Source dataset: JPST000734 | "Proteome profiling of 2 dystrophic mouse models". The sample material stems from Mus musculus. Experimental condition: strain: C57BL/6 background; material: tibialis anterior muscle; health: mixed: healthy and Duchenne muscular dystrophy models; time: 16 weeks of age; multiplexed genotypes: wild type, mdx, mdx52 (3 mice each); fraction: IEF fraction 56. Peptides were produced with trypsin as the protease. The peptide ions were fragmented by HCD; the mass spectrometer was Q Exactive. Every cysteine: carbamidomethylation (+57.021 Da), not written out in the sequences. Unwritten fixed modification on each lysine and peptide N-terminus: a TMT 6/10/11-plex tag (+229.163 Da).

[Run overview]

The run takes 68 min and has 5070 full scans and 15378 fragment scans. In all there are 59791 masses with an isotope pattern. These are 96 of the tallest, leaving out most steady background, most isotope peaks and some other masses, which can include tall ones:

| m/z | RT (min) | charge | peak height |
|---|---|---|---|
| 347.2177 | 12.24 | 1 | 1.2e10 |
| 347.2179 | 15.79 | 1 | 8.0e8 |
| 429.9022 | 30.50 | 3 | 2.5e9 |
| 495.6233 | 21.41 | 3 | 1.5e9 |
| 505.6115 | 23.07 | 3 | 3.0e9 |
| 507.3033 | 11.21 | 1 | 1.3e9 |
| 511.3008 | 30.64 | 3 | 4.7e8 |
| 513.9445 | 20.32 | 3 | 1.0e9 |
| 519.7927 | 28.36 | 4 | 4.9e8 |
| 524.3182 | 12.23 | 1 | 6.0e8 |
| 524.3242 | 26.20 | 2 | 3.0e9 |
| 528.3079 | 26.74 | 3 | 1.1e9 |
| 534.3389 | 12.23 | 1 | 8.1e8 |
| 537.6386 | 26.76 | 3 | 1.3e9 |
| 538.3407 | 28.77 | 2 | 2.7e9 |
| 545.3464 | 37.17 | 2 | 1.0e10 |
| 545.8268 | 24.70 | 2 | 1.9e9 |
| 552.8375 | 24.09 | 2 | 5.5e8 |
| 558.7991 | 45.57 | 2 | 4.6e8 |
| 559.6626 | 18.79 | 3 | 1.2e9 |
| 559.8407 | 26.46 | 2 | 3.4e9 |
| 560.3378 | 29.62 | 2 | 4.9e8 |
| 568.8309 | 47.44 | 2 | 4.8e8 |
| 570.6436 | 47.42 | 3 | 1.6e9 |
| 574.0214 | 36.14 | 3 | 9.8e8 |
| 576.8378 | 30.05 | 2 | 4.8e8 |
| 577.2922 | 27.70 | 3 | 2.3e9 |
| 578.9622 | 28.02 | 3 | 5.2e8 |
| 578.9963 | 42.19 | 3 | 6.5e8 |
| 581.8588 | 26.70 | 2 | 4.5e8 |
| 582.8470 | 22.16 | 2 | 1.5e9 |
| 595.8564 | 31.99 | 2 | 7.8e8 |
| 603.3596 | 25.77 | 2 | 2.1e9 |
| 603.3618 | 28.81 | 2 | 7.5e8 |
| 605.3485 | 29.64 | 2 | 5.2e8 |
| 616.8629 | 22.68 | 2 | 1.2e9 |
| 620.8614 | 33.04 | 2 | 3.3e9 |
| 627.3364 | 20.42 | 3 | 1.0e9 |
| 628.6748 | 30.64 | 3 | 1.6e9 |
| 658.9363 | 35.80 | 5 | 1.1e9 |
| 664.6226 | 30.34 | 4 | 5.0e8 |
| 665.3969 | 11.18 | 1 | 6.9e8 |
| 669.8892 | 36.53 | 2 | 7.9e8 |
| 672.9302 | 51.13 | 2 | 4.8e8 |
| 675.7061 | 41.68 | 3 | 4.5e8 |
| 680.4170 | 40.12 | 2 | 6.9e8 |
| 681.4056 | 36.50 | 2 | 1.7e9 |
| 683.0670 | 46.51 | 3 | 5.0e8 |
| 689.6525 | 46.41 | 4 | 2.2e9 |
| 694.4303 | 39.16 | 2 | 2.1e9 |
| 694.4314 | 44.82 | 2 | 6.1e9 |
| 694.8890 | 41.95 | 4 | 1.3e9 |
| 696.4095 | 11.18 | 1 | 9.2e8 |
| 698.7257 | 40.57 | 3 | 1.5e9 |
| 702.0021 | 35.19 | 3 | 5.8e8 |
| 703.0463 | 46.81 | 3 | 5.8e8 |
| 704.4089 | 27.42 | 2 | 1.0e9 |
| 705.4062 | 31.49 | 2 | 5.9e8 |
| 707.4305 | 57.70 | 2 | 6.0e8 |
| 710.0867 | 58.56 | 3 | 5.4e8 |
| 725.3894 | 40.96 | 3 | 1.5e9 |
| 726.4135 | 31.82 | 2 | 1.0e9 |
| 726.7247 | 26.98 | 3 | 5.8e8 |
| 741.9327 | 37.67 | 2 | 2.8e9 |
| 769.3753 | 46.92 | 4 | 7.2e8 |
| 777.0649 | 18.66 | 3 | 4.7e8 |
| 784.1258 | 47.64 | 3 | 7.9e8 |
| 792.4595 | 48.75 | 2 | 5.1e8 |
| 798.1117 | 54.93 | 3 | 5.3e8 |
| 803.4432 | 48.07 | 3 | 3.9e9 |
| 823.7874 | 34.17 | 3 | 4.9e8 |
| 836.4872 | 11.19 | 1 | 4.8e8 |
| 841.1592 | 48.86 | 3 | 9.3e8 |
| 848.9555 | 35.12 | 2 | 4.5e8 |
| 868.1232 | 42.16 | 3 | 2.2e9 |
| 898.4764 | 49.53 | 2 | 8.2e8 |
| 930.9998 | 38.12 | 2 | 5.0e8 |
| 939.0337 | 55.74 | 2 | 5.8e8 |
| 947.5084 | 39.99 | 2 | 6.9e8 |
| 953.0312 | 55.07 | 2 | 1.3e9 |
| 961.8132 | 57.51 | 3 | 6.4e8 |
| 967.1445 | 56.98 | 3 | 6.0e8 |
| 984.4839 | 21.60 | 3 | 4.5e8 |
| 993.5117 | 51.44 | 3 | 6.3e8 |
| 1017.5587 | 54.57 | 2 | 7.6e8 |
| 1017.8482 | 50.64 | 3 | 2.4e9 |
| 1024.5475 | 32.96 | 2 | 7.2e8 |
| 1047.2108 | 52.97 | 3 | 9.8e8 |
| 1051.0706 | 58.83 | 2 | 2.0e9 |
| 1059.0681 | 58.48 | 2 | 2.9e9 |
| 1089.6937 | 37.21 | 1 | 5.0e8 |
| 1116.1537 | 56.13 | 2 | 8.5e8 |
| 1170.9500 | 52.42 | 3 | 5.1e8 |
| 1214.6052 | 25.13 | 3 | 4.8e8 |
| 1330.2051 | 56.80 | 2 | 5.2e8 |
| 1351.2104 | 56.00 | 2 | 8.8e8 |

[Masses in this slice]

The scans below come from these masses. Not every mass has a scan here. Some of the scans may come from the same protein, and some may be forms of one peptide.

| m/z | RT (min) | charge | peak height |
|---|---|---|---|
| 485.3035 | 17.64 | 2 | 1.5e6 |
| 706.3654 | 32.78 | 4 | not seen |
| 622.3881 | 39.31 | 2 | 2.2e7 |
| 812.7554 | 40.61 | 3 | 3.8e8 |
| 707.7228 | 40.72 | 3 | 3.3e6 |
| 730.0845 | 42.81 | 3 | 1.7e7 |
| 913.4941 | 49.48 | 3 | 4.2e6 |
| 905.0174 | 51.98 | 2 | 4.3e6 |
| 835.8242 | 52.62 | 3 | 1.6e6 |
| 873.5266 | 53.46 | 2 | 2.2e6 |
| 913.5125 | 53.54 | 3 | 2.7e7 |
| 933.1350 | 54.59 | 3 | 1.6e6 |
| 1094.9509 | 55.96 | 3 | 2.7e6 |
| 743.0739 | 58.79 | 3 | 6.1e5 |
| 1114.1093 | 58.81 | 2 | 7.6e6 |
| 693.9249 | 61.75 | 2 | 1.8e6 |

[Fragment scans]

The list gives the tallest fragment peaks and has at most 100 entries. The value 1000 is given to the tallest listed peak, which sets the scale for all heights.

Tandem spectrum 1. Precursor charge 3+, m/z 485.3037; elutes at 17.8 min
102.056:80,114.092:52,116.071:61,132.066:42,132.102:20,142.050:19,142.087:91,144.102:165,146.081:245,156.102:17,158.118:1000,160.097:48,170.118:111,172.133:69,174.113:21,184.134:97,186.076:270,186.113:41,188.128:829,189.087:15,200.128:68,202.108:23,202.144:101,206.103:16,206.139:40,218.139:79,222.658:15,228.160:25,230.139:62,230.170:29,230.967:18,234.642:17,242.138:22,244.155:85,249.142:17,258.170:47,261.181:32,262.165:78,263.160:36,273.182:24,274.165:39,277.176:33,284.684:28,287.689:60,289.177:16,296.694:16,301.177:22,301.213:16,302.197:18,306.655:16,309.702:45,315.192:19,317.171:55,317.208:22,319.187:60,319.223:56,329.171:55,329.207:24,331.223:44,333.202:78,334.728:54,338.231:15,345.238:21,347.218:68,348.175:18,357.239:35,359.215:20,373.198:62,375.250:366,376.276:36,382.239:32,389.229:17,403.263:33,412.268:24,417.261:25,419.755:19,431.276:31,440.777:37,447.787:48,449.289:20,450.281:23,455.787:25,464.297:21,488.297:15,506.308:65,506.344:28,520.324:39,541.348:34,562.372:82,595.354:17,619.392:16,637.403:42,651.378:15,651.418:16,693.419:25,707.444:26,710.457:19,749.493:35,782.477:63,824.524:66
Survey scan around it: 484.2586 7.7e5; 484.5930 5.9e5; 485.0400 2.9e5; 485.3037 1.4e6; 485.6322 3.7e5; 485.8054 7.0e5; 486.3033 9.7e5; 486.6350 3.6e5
Call: unidentified

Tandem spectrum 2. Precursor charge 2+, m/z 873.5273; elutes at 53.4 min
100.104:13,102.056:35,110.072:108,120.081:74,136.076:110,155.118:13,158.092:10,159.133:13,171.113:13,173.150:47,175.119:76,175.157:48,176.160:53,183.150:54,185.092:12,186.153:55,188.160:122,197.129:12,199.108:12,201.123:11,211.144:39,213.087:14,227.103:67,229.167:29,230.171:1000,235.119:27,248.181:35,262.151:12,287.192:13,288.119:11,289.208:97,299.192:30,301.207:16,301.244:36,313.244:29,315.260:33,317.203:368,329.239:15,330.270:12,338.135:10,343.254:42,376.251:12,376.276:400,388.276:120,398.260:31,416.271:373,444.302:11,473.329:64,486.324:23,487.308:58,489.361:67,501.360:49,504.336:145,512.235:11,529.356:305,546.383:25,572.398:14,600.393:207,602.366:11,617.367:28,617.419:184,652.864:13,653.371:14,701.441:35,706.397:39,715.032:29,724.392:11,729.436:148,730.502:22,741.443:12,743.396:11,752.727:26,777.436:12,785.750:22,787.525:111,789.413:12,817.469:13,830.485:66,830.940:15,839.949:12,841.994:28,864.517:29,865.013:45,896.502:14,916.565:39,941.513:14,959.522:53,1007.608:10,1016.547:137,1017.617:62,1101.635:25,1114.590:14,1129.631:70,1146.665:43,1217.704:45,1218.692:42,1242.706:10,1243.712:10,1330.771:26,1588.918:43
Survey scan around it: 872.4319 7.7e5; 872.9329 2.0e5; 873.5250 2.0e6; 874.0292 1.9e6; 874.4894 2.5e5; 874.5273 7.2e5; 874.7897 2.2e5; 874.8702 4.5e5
Call: SVLAETEGILQK [0.99]
Source protein: Kinectin (Ktn1, Q61595)
Interpreted peaks:
- 102.056: imm(E)
- 171.113: int(GI)
- 230.171: cleaved tag
- 288.119: int(TEG)
- 289.208: a1
- 317.203: b1
- 376.276: y1
- 388.276: a2
- 398.260: b2-H2O
- 416.271: b2
- 486.324: y2-H2O
- 487.308: y2-NH3
- 501.360: a3
- 504.336: y2
- 529.356: b3
- 572.398: a4
- 600.393: b4
- 617.419: y3
- 701.441: a5
- 729.436: b5
- 730.502: y4
- 787.525: y5
- 830.485: b6
- 864.517: prec-H2O++
- 865.013: prec-NH3++
- 916.565: y6
- 941.513: b7-H2O
- 959.522: b7
- 1016.547: b8
- 1017.617: y7
- 1101.635: a9
- 1129.631: b9
- 1146.665: y8
- 1217.704: y9
- 1242.706: b10
- 1243.712: b10 isotope
- 1330.771: y10

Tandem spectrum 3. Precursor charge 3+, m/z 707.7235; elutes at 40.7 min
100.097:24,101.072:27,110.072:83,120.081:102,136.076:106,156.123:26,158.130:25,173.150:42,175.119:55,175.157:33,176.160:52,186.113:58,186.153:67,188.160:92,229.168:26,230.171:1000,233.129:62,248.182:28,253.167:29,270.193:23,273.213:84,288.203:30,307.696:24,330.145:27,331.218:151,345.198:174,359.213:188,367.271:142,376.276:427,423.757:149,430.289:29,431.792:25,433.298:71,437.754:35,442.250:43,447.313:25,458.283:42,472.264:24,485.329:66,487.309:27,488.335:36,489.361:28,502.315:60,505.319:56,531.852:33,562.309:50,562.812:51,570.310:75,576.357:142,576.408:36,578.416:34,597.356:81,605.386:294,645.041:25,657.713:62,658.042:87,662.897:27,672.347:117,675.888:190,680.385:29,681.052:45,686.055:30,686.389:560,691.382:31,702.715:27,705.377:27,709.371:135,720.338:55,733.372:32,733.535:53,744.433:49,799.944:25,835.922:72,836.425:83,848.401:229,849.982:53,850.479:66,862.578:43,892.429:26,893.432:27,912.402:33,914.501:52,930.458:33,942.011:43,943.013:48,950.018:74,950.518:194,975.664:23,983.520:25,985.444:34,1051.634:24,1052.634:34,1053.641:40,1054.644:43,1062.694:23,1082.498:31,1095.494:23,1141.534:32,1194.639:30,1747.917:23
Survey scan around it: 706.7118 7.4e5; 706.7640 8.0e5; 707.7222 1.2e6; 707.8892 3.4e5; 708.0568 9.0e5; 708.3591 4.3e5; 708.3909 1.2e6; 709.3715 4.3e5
Call: EM(+15.99)QYDFSLEKK [0.99]
Source protein: Ubiquitin-associated protein 1 (Ubap1, Q8BH48)
Interpreted peaks:
- 101.072: imm(Q)
- 120.081: imm(F)
- 136.076: imm(Y)
- 230.171: cleaved tag
- 331.218: a1
- 359.213: b1
- 367.271: y2++
- 376.276: y1
- 431.792: y3++
- 442.250: b2-CH4SO
- 488.335: y4++
- 531.852: y5++
- 570.310: b3-CH4SO
- 605.386: y6++
- 662.897: y7++
- 686.389: prec-CH4SO+++
- 733.372: b4-CH4SO
- 733.535: y2
- 744.433: y8++
- 799.944: y9-NH3++
- 848.401: b5-CH4SO
- 862.578: y3
- 912.402: b5
- 975.664: y4
- 1062.694: y5
- 1082.498: b7-CH4SO

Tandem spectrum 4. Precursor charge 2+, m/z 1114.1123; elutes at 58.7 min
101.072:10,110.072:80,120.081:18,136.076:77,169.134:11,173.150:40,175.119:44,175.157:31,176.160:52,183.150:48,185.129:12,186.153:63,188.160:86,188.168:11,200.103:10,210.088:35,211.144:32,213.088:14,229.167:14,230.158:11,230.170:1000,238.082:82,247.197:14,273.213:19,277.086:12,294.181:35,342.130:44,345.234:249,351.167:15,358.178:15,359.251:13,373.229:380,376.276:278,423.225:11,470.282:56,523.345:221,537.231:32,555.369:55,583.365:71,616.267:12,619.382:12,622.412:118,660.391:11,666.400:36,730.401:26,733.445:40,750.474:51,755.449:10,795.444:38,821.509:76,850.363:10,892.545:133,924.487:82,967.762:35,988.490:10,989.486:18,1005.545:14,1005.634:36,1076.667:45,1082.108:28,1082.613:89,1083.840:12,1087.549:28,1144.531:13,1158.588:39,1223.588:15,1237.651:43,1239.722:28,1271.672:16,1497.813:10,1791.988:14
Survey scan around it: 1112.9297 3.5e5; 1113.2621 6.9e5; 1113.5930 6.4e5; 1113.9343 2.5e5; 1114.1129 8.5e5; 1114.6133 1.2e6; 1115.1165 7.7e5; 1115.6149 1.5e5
Call: E(+14.02)PLM(+15.99)EEYAIAAQVFK [0.90]
Source protein: AMP deaminase 1 (Ampd1, Q3V1D3)
Interpreted peaks:
- 101.072: imm(Q)
- 120.081: imm(F)
- 136.076: imm(Y)
- 183.150: int(PL-CO)
- 185.129: int(AI)
- 200.103: int(AQ)
- 211.144: int(PL)
- 230.170: cleaved tag
- 277.086: int(M(+15.99)E)
- 345.234: a1
- 358.178: int(PLM(+15.99))
- 359.251: y1-NH3
- 373.229: b1
- 376.276: y1
- 470.282: b2
- 523.345: y2
- 555.369: a3
- 583.365: b3
- 616.267: int(PLM(+15.99)EE)
- 622.412: y3
- 666.400: b4-CH4SO
- 730.401: b4
- 733.445: y4-NH3
- 750.474: y4
- 795.444: b5-CH4SO
- 821.509: y5
- 892.545: y6
- 924.487: b6-CH4SO
- 988.490: b6
- 1005.634: y7
- 1076.667: y8
- 1082.108: prec-CH4SO++
- 1087.549: b7-CH4SO
- 1158.588: b8-CH4SO
- 1239.722: y9
- 1271.672: b9-CH4SO
- 1497.813: y11

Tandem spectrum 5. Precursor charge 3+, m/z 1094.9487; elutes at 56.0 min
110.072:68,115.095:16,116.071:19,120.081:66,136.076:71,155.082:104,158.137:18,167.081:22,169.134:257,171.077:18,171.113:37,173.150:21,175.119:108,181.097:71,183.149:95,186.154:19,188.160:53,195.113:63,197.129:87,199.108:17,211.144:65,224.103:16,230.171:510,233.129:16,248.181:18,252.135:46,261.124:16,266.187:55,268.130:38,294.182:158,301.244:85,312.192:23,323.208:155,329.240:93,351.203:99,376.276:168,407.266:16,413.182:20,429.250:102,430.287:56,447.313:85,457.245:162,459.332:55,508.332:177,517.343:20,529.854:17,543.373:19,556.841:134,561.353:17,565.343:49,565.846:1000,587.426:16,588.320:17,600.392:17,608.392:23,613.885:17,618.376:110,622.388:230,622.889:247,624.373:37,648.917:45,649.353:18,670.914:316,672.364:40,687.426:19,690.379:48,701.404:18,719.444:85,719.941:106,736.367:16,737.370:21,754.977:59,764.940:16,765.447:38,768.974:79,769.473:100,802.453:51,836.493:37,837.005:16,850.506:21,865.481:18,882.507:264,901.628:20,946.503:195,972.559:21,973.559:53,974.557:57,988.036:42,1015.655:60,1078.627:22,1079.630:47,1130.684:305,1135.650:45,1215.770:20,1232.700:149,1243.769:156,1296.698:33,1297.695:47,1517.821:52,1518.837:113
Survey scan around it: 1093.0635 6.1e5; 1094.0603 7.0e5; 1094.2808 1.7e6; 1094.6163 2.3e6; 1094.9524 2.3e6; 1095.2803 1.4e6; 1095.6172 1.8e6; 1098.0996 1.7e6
Call: VTLKDDIPPVYPTSPGPVPITLAM(+15.99)ER at M+2 [0.98]
Source protein: MKIAA4127 protein (Bltp3a, Q570Z6)
Interpreted peaks:
- 136.076: imm(Y)
- 175.119: y1
- 230.171: cleaved tag
- 252.135: int(PGP)
- 294.182: int(PPV)
- 301.244: a1
- 312.192: int(PIT)
- 329.240: b1
- 351.203: int(PGPV)
- 407.266: int(IPPV)
- 430.287: b2
- 457.245: int(PPVY)
- 508.332: b5++
- 543.373: b3
- 556.841: b6-H2O++
- 565.846: b6++
- 588.320: int(KDD)
- 622.388: b7++
- 622.889: b7++ isotope
- 670.914: b8++
- 672.364: y6-CH4SO
- 687.426: int(TLKD)
- 701.404: int(LKDD)
- 719.444: b9++
- 719.941: b9++ isotope
- 736.367: y6
- 737.370: y6 isotope
- 768.974: b10++
- 769.473: b10++ isotope
- 850.506: b11++
- 882.507: y8-CH4SO
- 946.503: y8
- 1015.655: b5
- 1078.627: y10-CH4SO
- 1079.630: y10-CH4SO isotope
- 1130.684: b6
- 1135.650: y11-CH4SO
- 1215.770: a7
- 1232.700: y12-CH4SO
- 1243.769: b7
- 1296.698: y12
- 1297.695: y12 isotope

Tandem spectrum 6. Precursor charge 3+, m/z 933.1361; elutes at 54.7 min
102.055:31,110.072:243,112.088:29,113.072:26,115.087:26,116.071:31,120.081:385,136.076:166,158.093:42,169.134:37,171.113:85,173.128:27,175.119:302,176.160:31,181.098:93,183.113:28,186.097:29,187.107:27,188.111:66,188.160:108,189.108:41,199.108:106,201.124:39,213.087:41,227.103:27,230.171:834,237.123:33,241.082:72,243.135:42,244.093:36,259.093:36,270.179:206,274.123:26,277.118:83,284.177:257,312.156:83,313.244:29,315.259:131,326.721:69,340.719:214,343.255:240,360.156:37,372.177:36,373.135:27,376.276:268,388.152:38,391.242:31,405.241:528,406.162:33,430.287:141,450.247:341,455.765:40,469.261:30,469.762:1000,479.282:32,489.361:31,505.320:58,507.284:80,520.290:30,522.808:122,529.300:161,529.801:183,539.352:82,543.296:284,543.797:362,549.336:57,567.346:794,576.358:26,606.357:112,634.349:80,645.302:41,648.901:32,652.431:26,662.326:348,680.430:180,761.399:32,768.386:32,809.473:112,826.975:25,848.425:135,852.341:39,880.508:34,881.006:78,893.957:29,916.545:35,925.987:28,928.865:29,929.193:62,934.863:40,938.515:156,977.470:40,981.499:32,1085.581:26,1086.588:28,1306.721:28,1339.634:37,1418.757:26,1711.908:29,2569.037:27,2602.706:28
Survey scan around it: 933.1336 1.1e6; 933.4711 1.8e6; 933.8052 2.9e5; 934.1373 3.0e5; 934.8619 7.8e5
Call: LSHIEEFISSSPTYESVPDFQR [0.99]
Source protein: AMP deaminase 1 (Ampd1, Q3V1D3)
Interpreted peaks:
- 102.055: imm(E)
- 110.072: imm(H)
- 112.088: imm(R-NH3)
- 120.081: imm(F)
- 136.076: imm(Y)
- 158.093: y1-NH3
- 171.113: int(PT-CO)
- 173.128: int(IS-CO)
- 175.119: y1
- 181.098: int(PT-H2O)
- 183.113: int(IS-H2O)
- 187.107: int(SV)
- 199.108: int(PT)
- 201.124: int(IS)
- 213.087: int(PD)
- 230.171: cleaved tag
- 241.082: int(EE-H2O)
- 243.135: int(IE)
- 259.093: int(EE)
- 277.118: int(EF)
- 284.177: b3++
- 312.156: int(VPD)
- 315.259: a1
- 340.719: b4++
- 343.255: b1
- 360.156: int(PDF)
- 372.177: int(IEE)
- 388.152: int(EEF-H2O)
- 405.241: b5++
- 406.162: int(EEF)
- 430.287: b2
- 450.247: y3
- 469.762: b6++
- 539.352: a3
- 543.296: b7++
- 543.797: b7++ isotope
- 549.336: b3-H2O
- 567.346: b3
- 634.349: b9-H2O++
- 645.302: y5-NH3
- 652.431: a4
- 662.326: y5
- 680.430: b4
- 761.399: y6
- 809.473: b5
- 848.425: y7
- 938.515: b6
- 977.470: y8
- 1085.581: b7
- 1086.588: b7 isotope

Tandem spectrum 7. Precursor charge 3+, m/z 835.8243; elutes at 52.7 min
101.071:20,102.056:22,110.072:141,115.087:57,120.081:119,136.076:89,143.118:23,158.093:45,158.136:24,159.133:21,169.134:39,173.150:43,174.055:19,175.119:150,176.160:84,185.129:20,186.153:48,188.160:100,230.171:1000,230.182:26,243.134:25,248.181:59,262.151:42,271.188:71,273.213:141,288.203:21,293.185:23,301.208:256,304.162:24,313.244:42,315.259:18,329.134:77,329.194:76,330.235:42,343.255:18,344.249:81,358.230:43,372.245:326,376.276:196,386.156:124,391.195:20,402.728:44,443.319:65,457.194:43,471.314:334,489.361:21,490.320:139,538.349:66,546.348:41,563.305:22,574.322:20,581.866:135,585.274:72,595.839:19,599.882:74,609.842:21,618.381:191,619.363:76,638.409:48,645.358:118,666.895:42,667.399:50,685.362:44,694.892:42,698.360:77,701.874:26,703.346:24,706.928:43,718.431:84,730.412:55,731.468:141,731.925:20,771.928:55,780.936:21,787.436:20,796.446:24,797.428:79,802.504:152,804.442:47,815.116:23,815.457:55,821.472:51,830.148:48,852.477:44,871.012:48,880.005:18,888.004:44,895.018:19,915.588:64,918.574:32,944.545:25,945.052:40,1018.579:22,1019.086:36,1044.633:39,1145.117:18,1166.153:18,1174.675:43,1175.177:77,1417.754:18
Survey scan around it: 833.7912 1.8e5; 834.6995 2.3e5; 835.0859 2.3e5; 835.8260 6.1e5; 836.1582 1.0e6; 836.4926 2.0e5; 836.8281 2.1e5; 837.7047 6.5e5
Call: AAVFLALEEQEKVENK [0.99]
Source protein: Centrosomal protein 43 (Cep43, Q66JX5)
Interpreted peaks:
- 101.071: imm(Q)
- 102.056: imm(E)
- 120.081: imm(F)
- 230.171: cleaved tag
- 273.213: a1
- 301.208: b1
- 344.249: a2
- 372.245: b2
- 376.276: y1
- 443.319: a3
- 471.314: b3
- 490.320: y2
- 538.349: y5++
- 618.381: b4
- 619.363: y3
- 666.895: y7++
- 667.399: y7++ isotope
- 718.431: y4
- 731.468: b5
- 787.436: y9-NH3++
- 802.504: b6
- 830.148: prec-NH3+++
- 852.477: y10++
- 888.004: y11++
- 915.588: b7
- 944.545: y12++
- 945.052: y12++ isotope
- 1044.633: b8

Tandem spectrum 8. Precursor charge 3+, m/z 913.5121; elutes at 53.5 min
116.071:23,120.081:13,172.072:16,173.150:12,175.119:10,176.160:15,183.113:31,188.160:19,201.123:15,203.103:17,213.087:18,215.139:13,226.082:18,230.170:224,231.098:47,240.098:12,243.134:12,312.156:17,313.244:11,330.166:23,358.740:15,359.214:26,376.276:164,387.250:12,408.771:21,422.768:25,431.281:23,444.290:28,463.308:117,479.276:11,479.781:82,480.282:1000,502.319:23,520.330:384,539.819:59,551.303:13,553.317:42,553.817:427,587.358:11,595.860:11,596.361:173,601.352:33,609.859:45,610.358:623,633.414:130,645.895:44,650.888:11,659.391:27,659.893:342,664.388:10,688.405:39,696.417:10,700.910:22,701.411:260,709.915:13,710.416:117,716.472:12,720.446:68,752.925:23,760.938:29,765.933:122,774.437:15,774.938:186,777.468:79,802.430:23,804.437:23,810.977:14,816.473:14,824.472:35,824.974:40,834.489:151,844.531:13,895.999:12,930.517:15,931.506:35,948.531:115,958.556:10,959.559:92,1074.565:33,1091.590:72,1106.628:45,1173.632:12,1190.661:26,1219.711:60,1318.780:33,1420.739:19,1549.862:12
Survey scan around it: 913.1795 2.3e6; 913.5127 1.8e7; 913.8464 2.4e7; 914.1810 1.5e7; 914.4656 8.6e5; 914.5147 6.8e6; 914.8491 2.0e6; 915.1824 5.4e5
Call: EKGADFLVTEVE(+14.02)NGGSLGSK [0.90]
Source protein: Pyruvate kinase PKM (Pkm, P52480)
Interpreted peaks:
- 120.081: imm(F)
- 172.072: int(NG)
- 183.113: int(VT-H2O)
- 201.123: int(VT)
- 203.103: int(TE-CO)
- 213.087: int(TE-H2O)
- 215.139: int(VE(+14.02)-CO)
- 230.170: cleaved tag
- 231.098: int(TE)
- 243.134: int(VE(+14.02))
- 312.156: int(VTE-H2O)
- 330.166: int(VTE)
- 358.740: b2++
- 359.214: b1
- 376.276: y1
- 387.250: b3++
- 422.768: b4++
- 463.308: y2
- 480.282: b5++
- 502.319: y3-H2O
- 520.330: y3
- 553.817: b6++
- 601.352: b7-H2O++
- 610.358: b7++
- 633.414: y4
- 650.888: b8-H2O++
- 659.893: b8++
- 701.411: b9-H2O++
- 710.416: b9++
- 716.472: b2
- 720.446: y5
- 765.933: b10-H2O++
- 774.938: b10++
- 777.468: y6
- 816.473: y7-H2O
- 824.472: b11++
- 824.974: b11++ isotope
- 834.489: y7
- 844.531: b4
- 895.999: b12++
- 930.517: y8-H2O
- 931.506: y8-NH3
- 948.531: y8
- 959.559: b5
- 1074.565: y9-NH3
- 1091.590: y9
- 1106.628: b6
- 1173.632: y10-NH3
- 1190.661: y10
- 1219.711: b7
- 1318.780: b8
- 1420.739: y12

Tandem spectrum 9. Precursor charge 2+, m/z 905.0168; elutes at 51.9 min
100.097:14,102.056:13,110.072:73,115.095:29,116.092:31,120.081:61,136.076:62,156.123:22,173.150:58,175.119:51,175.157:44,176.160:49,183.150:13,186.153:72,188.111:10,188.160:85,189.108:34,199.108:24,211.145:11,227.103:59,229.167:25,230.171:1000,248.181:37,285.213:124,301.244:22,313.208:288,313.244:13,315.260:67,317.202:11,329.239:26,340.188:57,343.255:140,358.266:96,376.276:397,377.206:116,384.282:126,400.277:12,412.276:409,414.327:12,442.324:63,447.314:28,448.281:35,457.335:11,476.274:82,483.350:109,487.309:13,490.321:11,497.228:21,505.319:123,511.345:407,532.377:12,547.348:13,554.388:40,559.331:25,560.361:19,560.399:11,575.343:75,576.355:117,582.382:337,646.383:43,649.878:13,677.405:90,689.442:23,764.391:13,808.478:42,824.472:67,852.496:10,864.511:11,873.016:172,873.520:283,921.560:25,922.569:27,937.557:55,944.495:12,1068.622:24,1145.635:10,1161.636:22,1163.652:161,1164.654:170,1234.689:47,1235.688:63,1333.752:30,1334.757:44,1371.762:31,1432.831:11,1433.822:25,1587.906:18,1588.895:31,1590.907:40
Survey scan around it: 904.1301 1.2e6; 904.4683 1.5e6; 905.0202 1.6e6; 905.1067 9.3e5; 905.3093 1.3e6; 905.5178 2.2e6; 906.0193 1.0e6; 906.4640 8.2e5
Call: M(+15.99)VVAPELFTAEK [0.99]
Source protein: Glycogen debranching enzyme (Agl, F8VPN4)
Interpreted peaks:
- 102.056: imm(E)
- 120.081: imm(F)
- 230.171: cleaved tag
- 340.188: int(PEL)
- 358.266: y1-H2O
- 376.276: y1
- 377.206: b1
- 412.276: b2-CH4SO
- 448.281: a2
- 476.274: b2
- 487.309: y2-H2O
- 505.319: y2
- 511.345: b3-CH4SO
- 547.348: a3
- 559.331: y3-NH3
- 575.343: b3
- 576.355: y3
- 582.382: b4-CH4SO
- 646.383: b4
- 677.405: y4
- 808.478: b6-CH4SO
- 824.472: y5
- 873.016: prec-CH4SO++
- 873.520: prec-CH4SO++ isotope
- 921.560: b7-CH4SO
- 922.569: b7-CH4SO isotope
- 937.557: y6
- 1145.635: y8-H2O
- 1163.652: y8
- 1164.654: y8 isotope
- 1234.689: y9
- 1235.688: y9 isotope
- 1333.752: y10
- 1334.757: y10 isotope
- 1432.831: y11

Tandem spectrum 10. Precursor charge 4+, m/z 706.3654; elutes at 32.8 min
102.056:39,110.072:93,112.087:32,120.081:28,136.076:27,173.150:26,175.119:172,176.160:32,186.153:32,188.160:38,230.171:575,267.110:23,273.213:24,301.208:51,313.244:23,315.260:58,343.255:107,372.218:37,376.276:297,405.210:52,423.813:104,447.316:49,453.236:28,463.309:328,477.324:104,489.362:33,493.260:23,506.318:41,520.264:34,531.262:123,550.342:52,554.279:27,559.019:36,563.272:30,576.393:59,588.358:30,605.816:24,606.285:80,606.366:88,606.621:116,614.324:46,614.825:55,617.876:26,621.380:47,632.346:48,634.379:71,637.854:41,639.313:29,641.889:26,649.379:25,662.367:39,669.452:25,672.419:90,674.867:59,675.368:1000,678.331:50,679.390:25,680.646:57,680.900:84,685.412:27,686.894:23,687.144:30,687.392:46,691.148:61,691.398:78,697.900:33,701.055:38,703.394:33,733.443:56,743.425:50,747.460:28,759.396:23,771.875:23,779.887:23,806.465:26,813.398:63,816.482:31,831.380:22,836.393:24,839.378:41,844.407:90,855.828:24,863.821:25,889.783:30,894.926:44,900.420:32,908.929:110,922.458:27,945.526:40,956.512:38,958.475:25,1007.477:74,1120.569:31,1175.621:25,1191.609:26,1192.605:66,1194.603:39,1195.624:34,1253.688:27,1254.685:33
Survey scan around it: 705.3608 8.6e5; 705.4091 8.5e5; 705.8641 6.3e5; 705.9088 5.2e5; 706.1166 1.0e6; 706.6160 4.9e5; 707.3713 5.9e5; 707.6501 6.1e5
Call: RQAQQDRDEMAEEVASGNLSK at M+2 [0.99]
Source protein: Myosin-14 (Myh14, Q6URW6)
Interpreted peaks:
- 102.056: imm(E)
- 112.087: imm(R-NH3)
- 230.171: cleaved tag
- 376.276: y1
- 463.309: y2
- 520.264: b11+++
- 563.272: b12+++
- 576.393: y3
- 605.816: b8-NH3++
- 606.285: b13+++
- 606.621: b13+++ isotope
- 614.324: b8++
- 614.825: b8++ isotope
- 639.313: b14+++
- 672.419: y4-H2O
- 747.460: y5
- 779.887: b11++
- 816.482: y6-H2O
- 844.407: b12++
- 900.420: b13-NH3++
- 908.929: b13++
- 956.512: b6

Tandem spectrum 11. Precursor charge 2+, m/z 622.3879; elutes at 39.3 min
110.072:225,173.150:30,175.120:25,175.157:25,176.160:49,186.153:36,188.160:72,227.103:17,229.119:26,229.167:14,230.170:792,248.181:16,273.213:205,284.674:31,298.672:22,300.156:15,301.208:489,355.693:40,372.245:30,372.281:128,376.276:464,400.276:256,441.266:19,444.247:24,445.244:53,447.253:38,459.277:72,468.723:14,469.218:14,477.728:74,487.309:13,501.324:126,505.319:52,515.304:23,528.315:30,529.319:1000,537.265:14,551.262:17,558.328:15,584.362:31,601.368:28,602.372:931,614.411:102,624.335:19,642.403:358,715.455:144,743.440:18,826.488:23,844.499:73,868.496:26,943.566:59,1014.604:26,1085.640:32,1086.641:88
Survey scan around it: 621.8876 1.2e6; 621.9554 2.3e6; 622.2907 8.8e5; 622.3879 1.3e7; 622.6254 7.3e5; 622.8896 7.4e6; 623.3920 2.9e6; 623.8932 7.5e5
Call: AVELPEK [0.50] / AVEIPEK [0.50]
Leucine and isoleucine cannot be told apart here.
Source protein: Unconventional myosin-IXb (Myo9b, Q9QY06) (or a close relative)
Interpreted peaks, assuming the first:
- 227.103: int(PE)
- 229.119: int(VE)
- 230.170: cleaved tag
- 273.213: a1
- 301.208: b1
- 372.281: a2
- 376.276: y1
- 400.276: b2
- 487.309: y2-H2O
- 501.324: a3
- 505.319: y2
- 529.319: b3
- 584.362: y3-H2O
- 602.372: y3
- 614.411: a4
- 642.403: b4
- 715.455: y4
- 826.488: y5-H2O
- 844.499: y5
- 868.496: b6
- 943.566: y6

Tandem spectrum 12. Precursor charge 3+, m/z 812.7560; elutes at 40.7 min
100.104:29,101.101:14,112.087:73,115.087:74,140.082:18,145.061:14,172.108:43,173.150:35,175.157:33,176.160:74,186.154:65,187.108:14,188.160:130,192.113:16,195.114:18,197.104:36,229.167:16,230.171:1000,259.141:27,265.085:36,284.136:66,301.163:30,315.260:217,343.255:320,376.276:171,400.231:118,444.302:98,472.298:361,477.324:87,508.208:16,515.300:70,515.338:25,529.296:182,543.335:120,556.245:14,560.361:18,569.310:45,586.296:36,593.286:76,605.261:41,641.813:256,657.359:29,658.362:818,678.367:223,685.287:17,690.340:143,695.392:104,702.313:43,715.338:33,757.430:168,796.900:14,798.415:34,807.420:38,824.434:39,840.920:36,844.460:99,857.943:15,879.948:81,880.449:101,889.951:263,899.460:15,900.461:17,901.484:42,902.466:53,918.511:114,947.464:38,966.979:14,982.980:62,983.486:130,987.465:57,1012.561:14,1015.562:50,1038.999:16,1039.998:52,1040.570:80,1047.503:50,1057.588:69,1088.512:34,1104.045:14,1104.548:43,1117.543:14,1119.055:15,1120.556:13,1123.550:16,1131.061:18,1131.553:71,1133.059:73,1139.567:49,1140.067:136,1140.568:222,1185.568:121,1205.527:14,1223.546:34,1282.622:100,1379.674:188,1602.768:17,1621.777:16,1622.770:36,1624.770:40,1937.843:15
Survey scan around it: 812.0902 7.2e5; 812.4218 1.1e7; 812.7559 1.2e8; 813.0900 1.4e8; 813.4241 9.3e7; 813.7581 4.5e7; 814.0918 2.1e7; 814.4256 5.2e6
Call: no confident match

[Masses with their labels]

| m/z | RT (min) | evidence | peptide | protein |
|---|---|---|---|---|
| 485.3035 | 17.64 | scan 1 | not assigned | - |
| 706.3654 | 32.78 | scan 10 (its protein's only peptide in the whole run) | RQAQQDRDEMAEEVASGNLSK at M+2 | Myh14 (rests on one peptide) |
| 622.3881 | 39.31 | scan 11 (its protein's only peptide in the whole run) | AVELPEK (I or L uncertain) | Myo9b (or a close relative) (rests on one peptide) |
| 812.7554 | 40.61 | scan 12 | not assigned | - |
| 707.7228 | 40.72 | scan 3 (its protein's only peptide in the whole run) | EM(+15.99)QYDFSLEKK | Ubap1 (rests on one peptide) |
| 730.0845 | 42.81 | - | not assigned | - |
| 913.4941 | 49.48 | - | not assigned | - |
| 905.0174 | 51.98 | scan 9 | M(+15.99)VVAPELFTAEK | Agl |
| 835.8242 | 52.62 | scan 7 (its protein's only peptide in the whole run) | AAVFLALEEQEKVENK | Cep43 (rests on one peptide) |
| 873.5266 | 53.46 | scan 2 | SVLAETEGILQK | Ktn1 |
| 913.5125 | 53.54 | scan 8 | EKGADFLVTEVE(+14.02)NGGSLGSK | Pkm |
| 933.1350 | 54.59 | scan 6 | LSHIEEFISSSPTYESVPDFQR | Ampd1 |
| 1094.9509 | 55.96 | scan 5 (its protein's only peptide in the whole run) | VTLKDDIPPVYPTSPGPVPITLAM(+15.99)ER at M+2 | Bltp3a (rests on one peptide) |
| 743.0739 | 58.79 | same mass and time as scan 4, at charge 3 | E(+14.02)PLM(+15.99)EEYAIAAQVFK | Ampd1 |
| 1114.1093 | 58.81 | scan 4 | E(+14.02)PLM(+15.99)EEYAIAAQVFK | Ampd1 |
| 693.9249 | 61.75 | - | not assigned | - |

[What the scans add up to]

- Scans 4 and 6: 2 peptides of AMP deaminase 1 (Ampd1, Q3V1D3). These scans cover residues 94-115 and 657-671 of its 745 residues.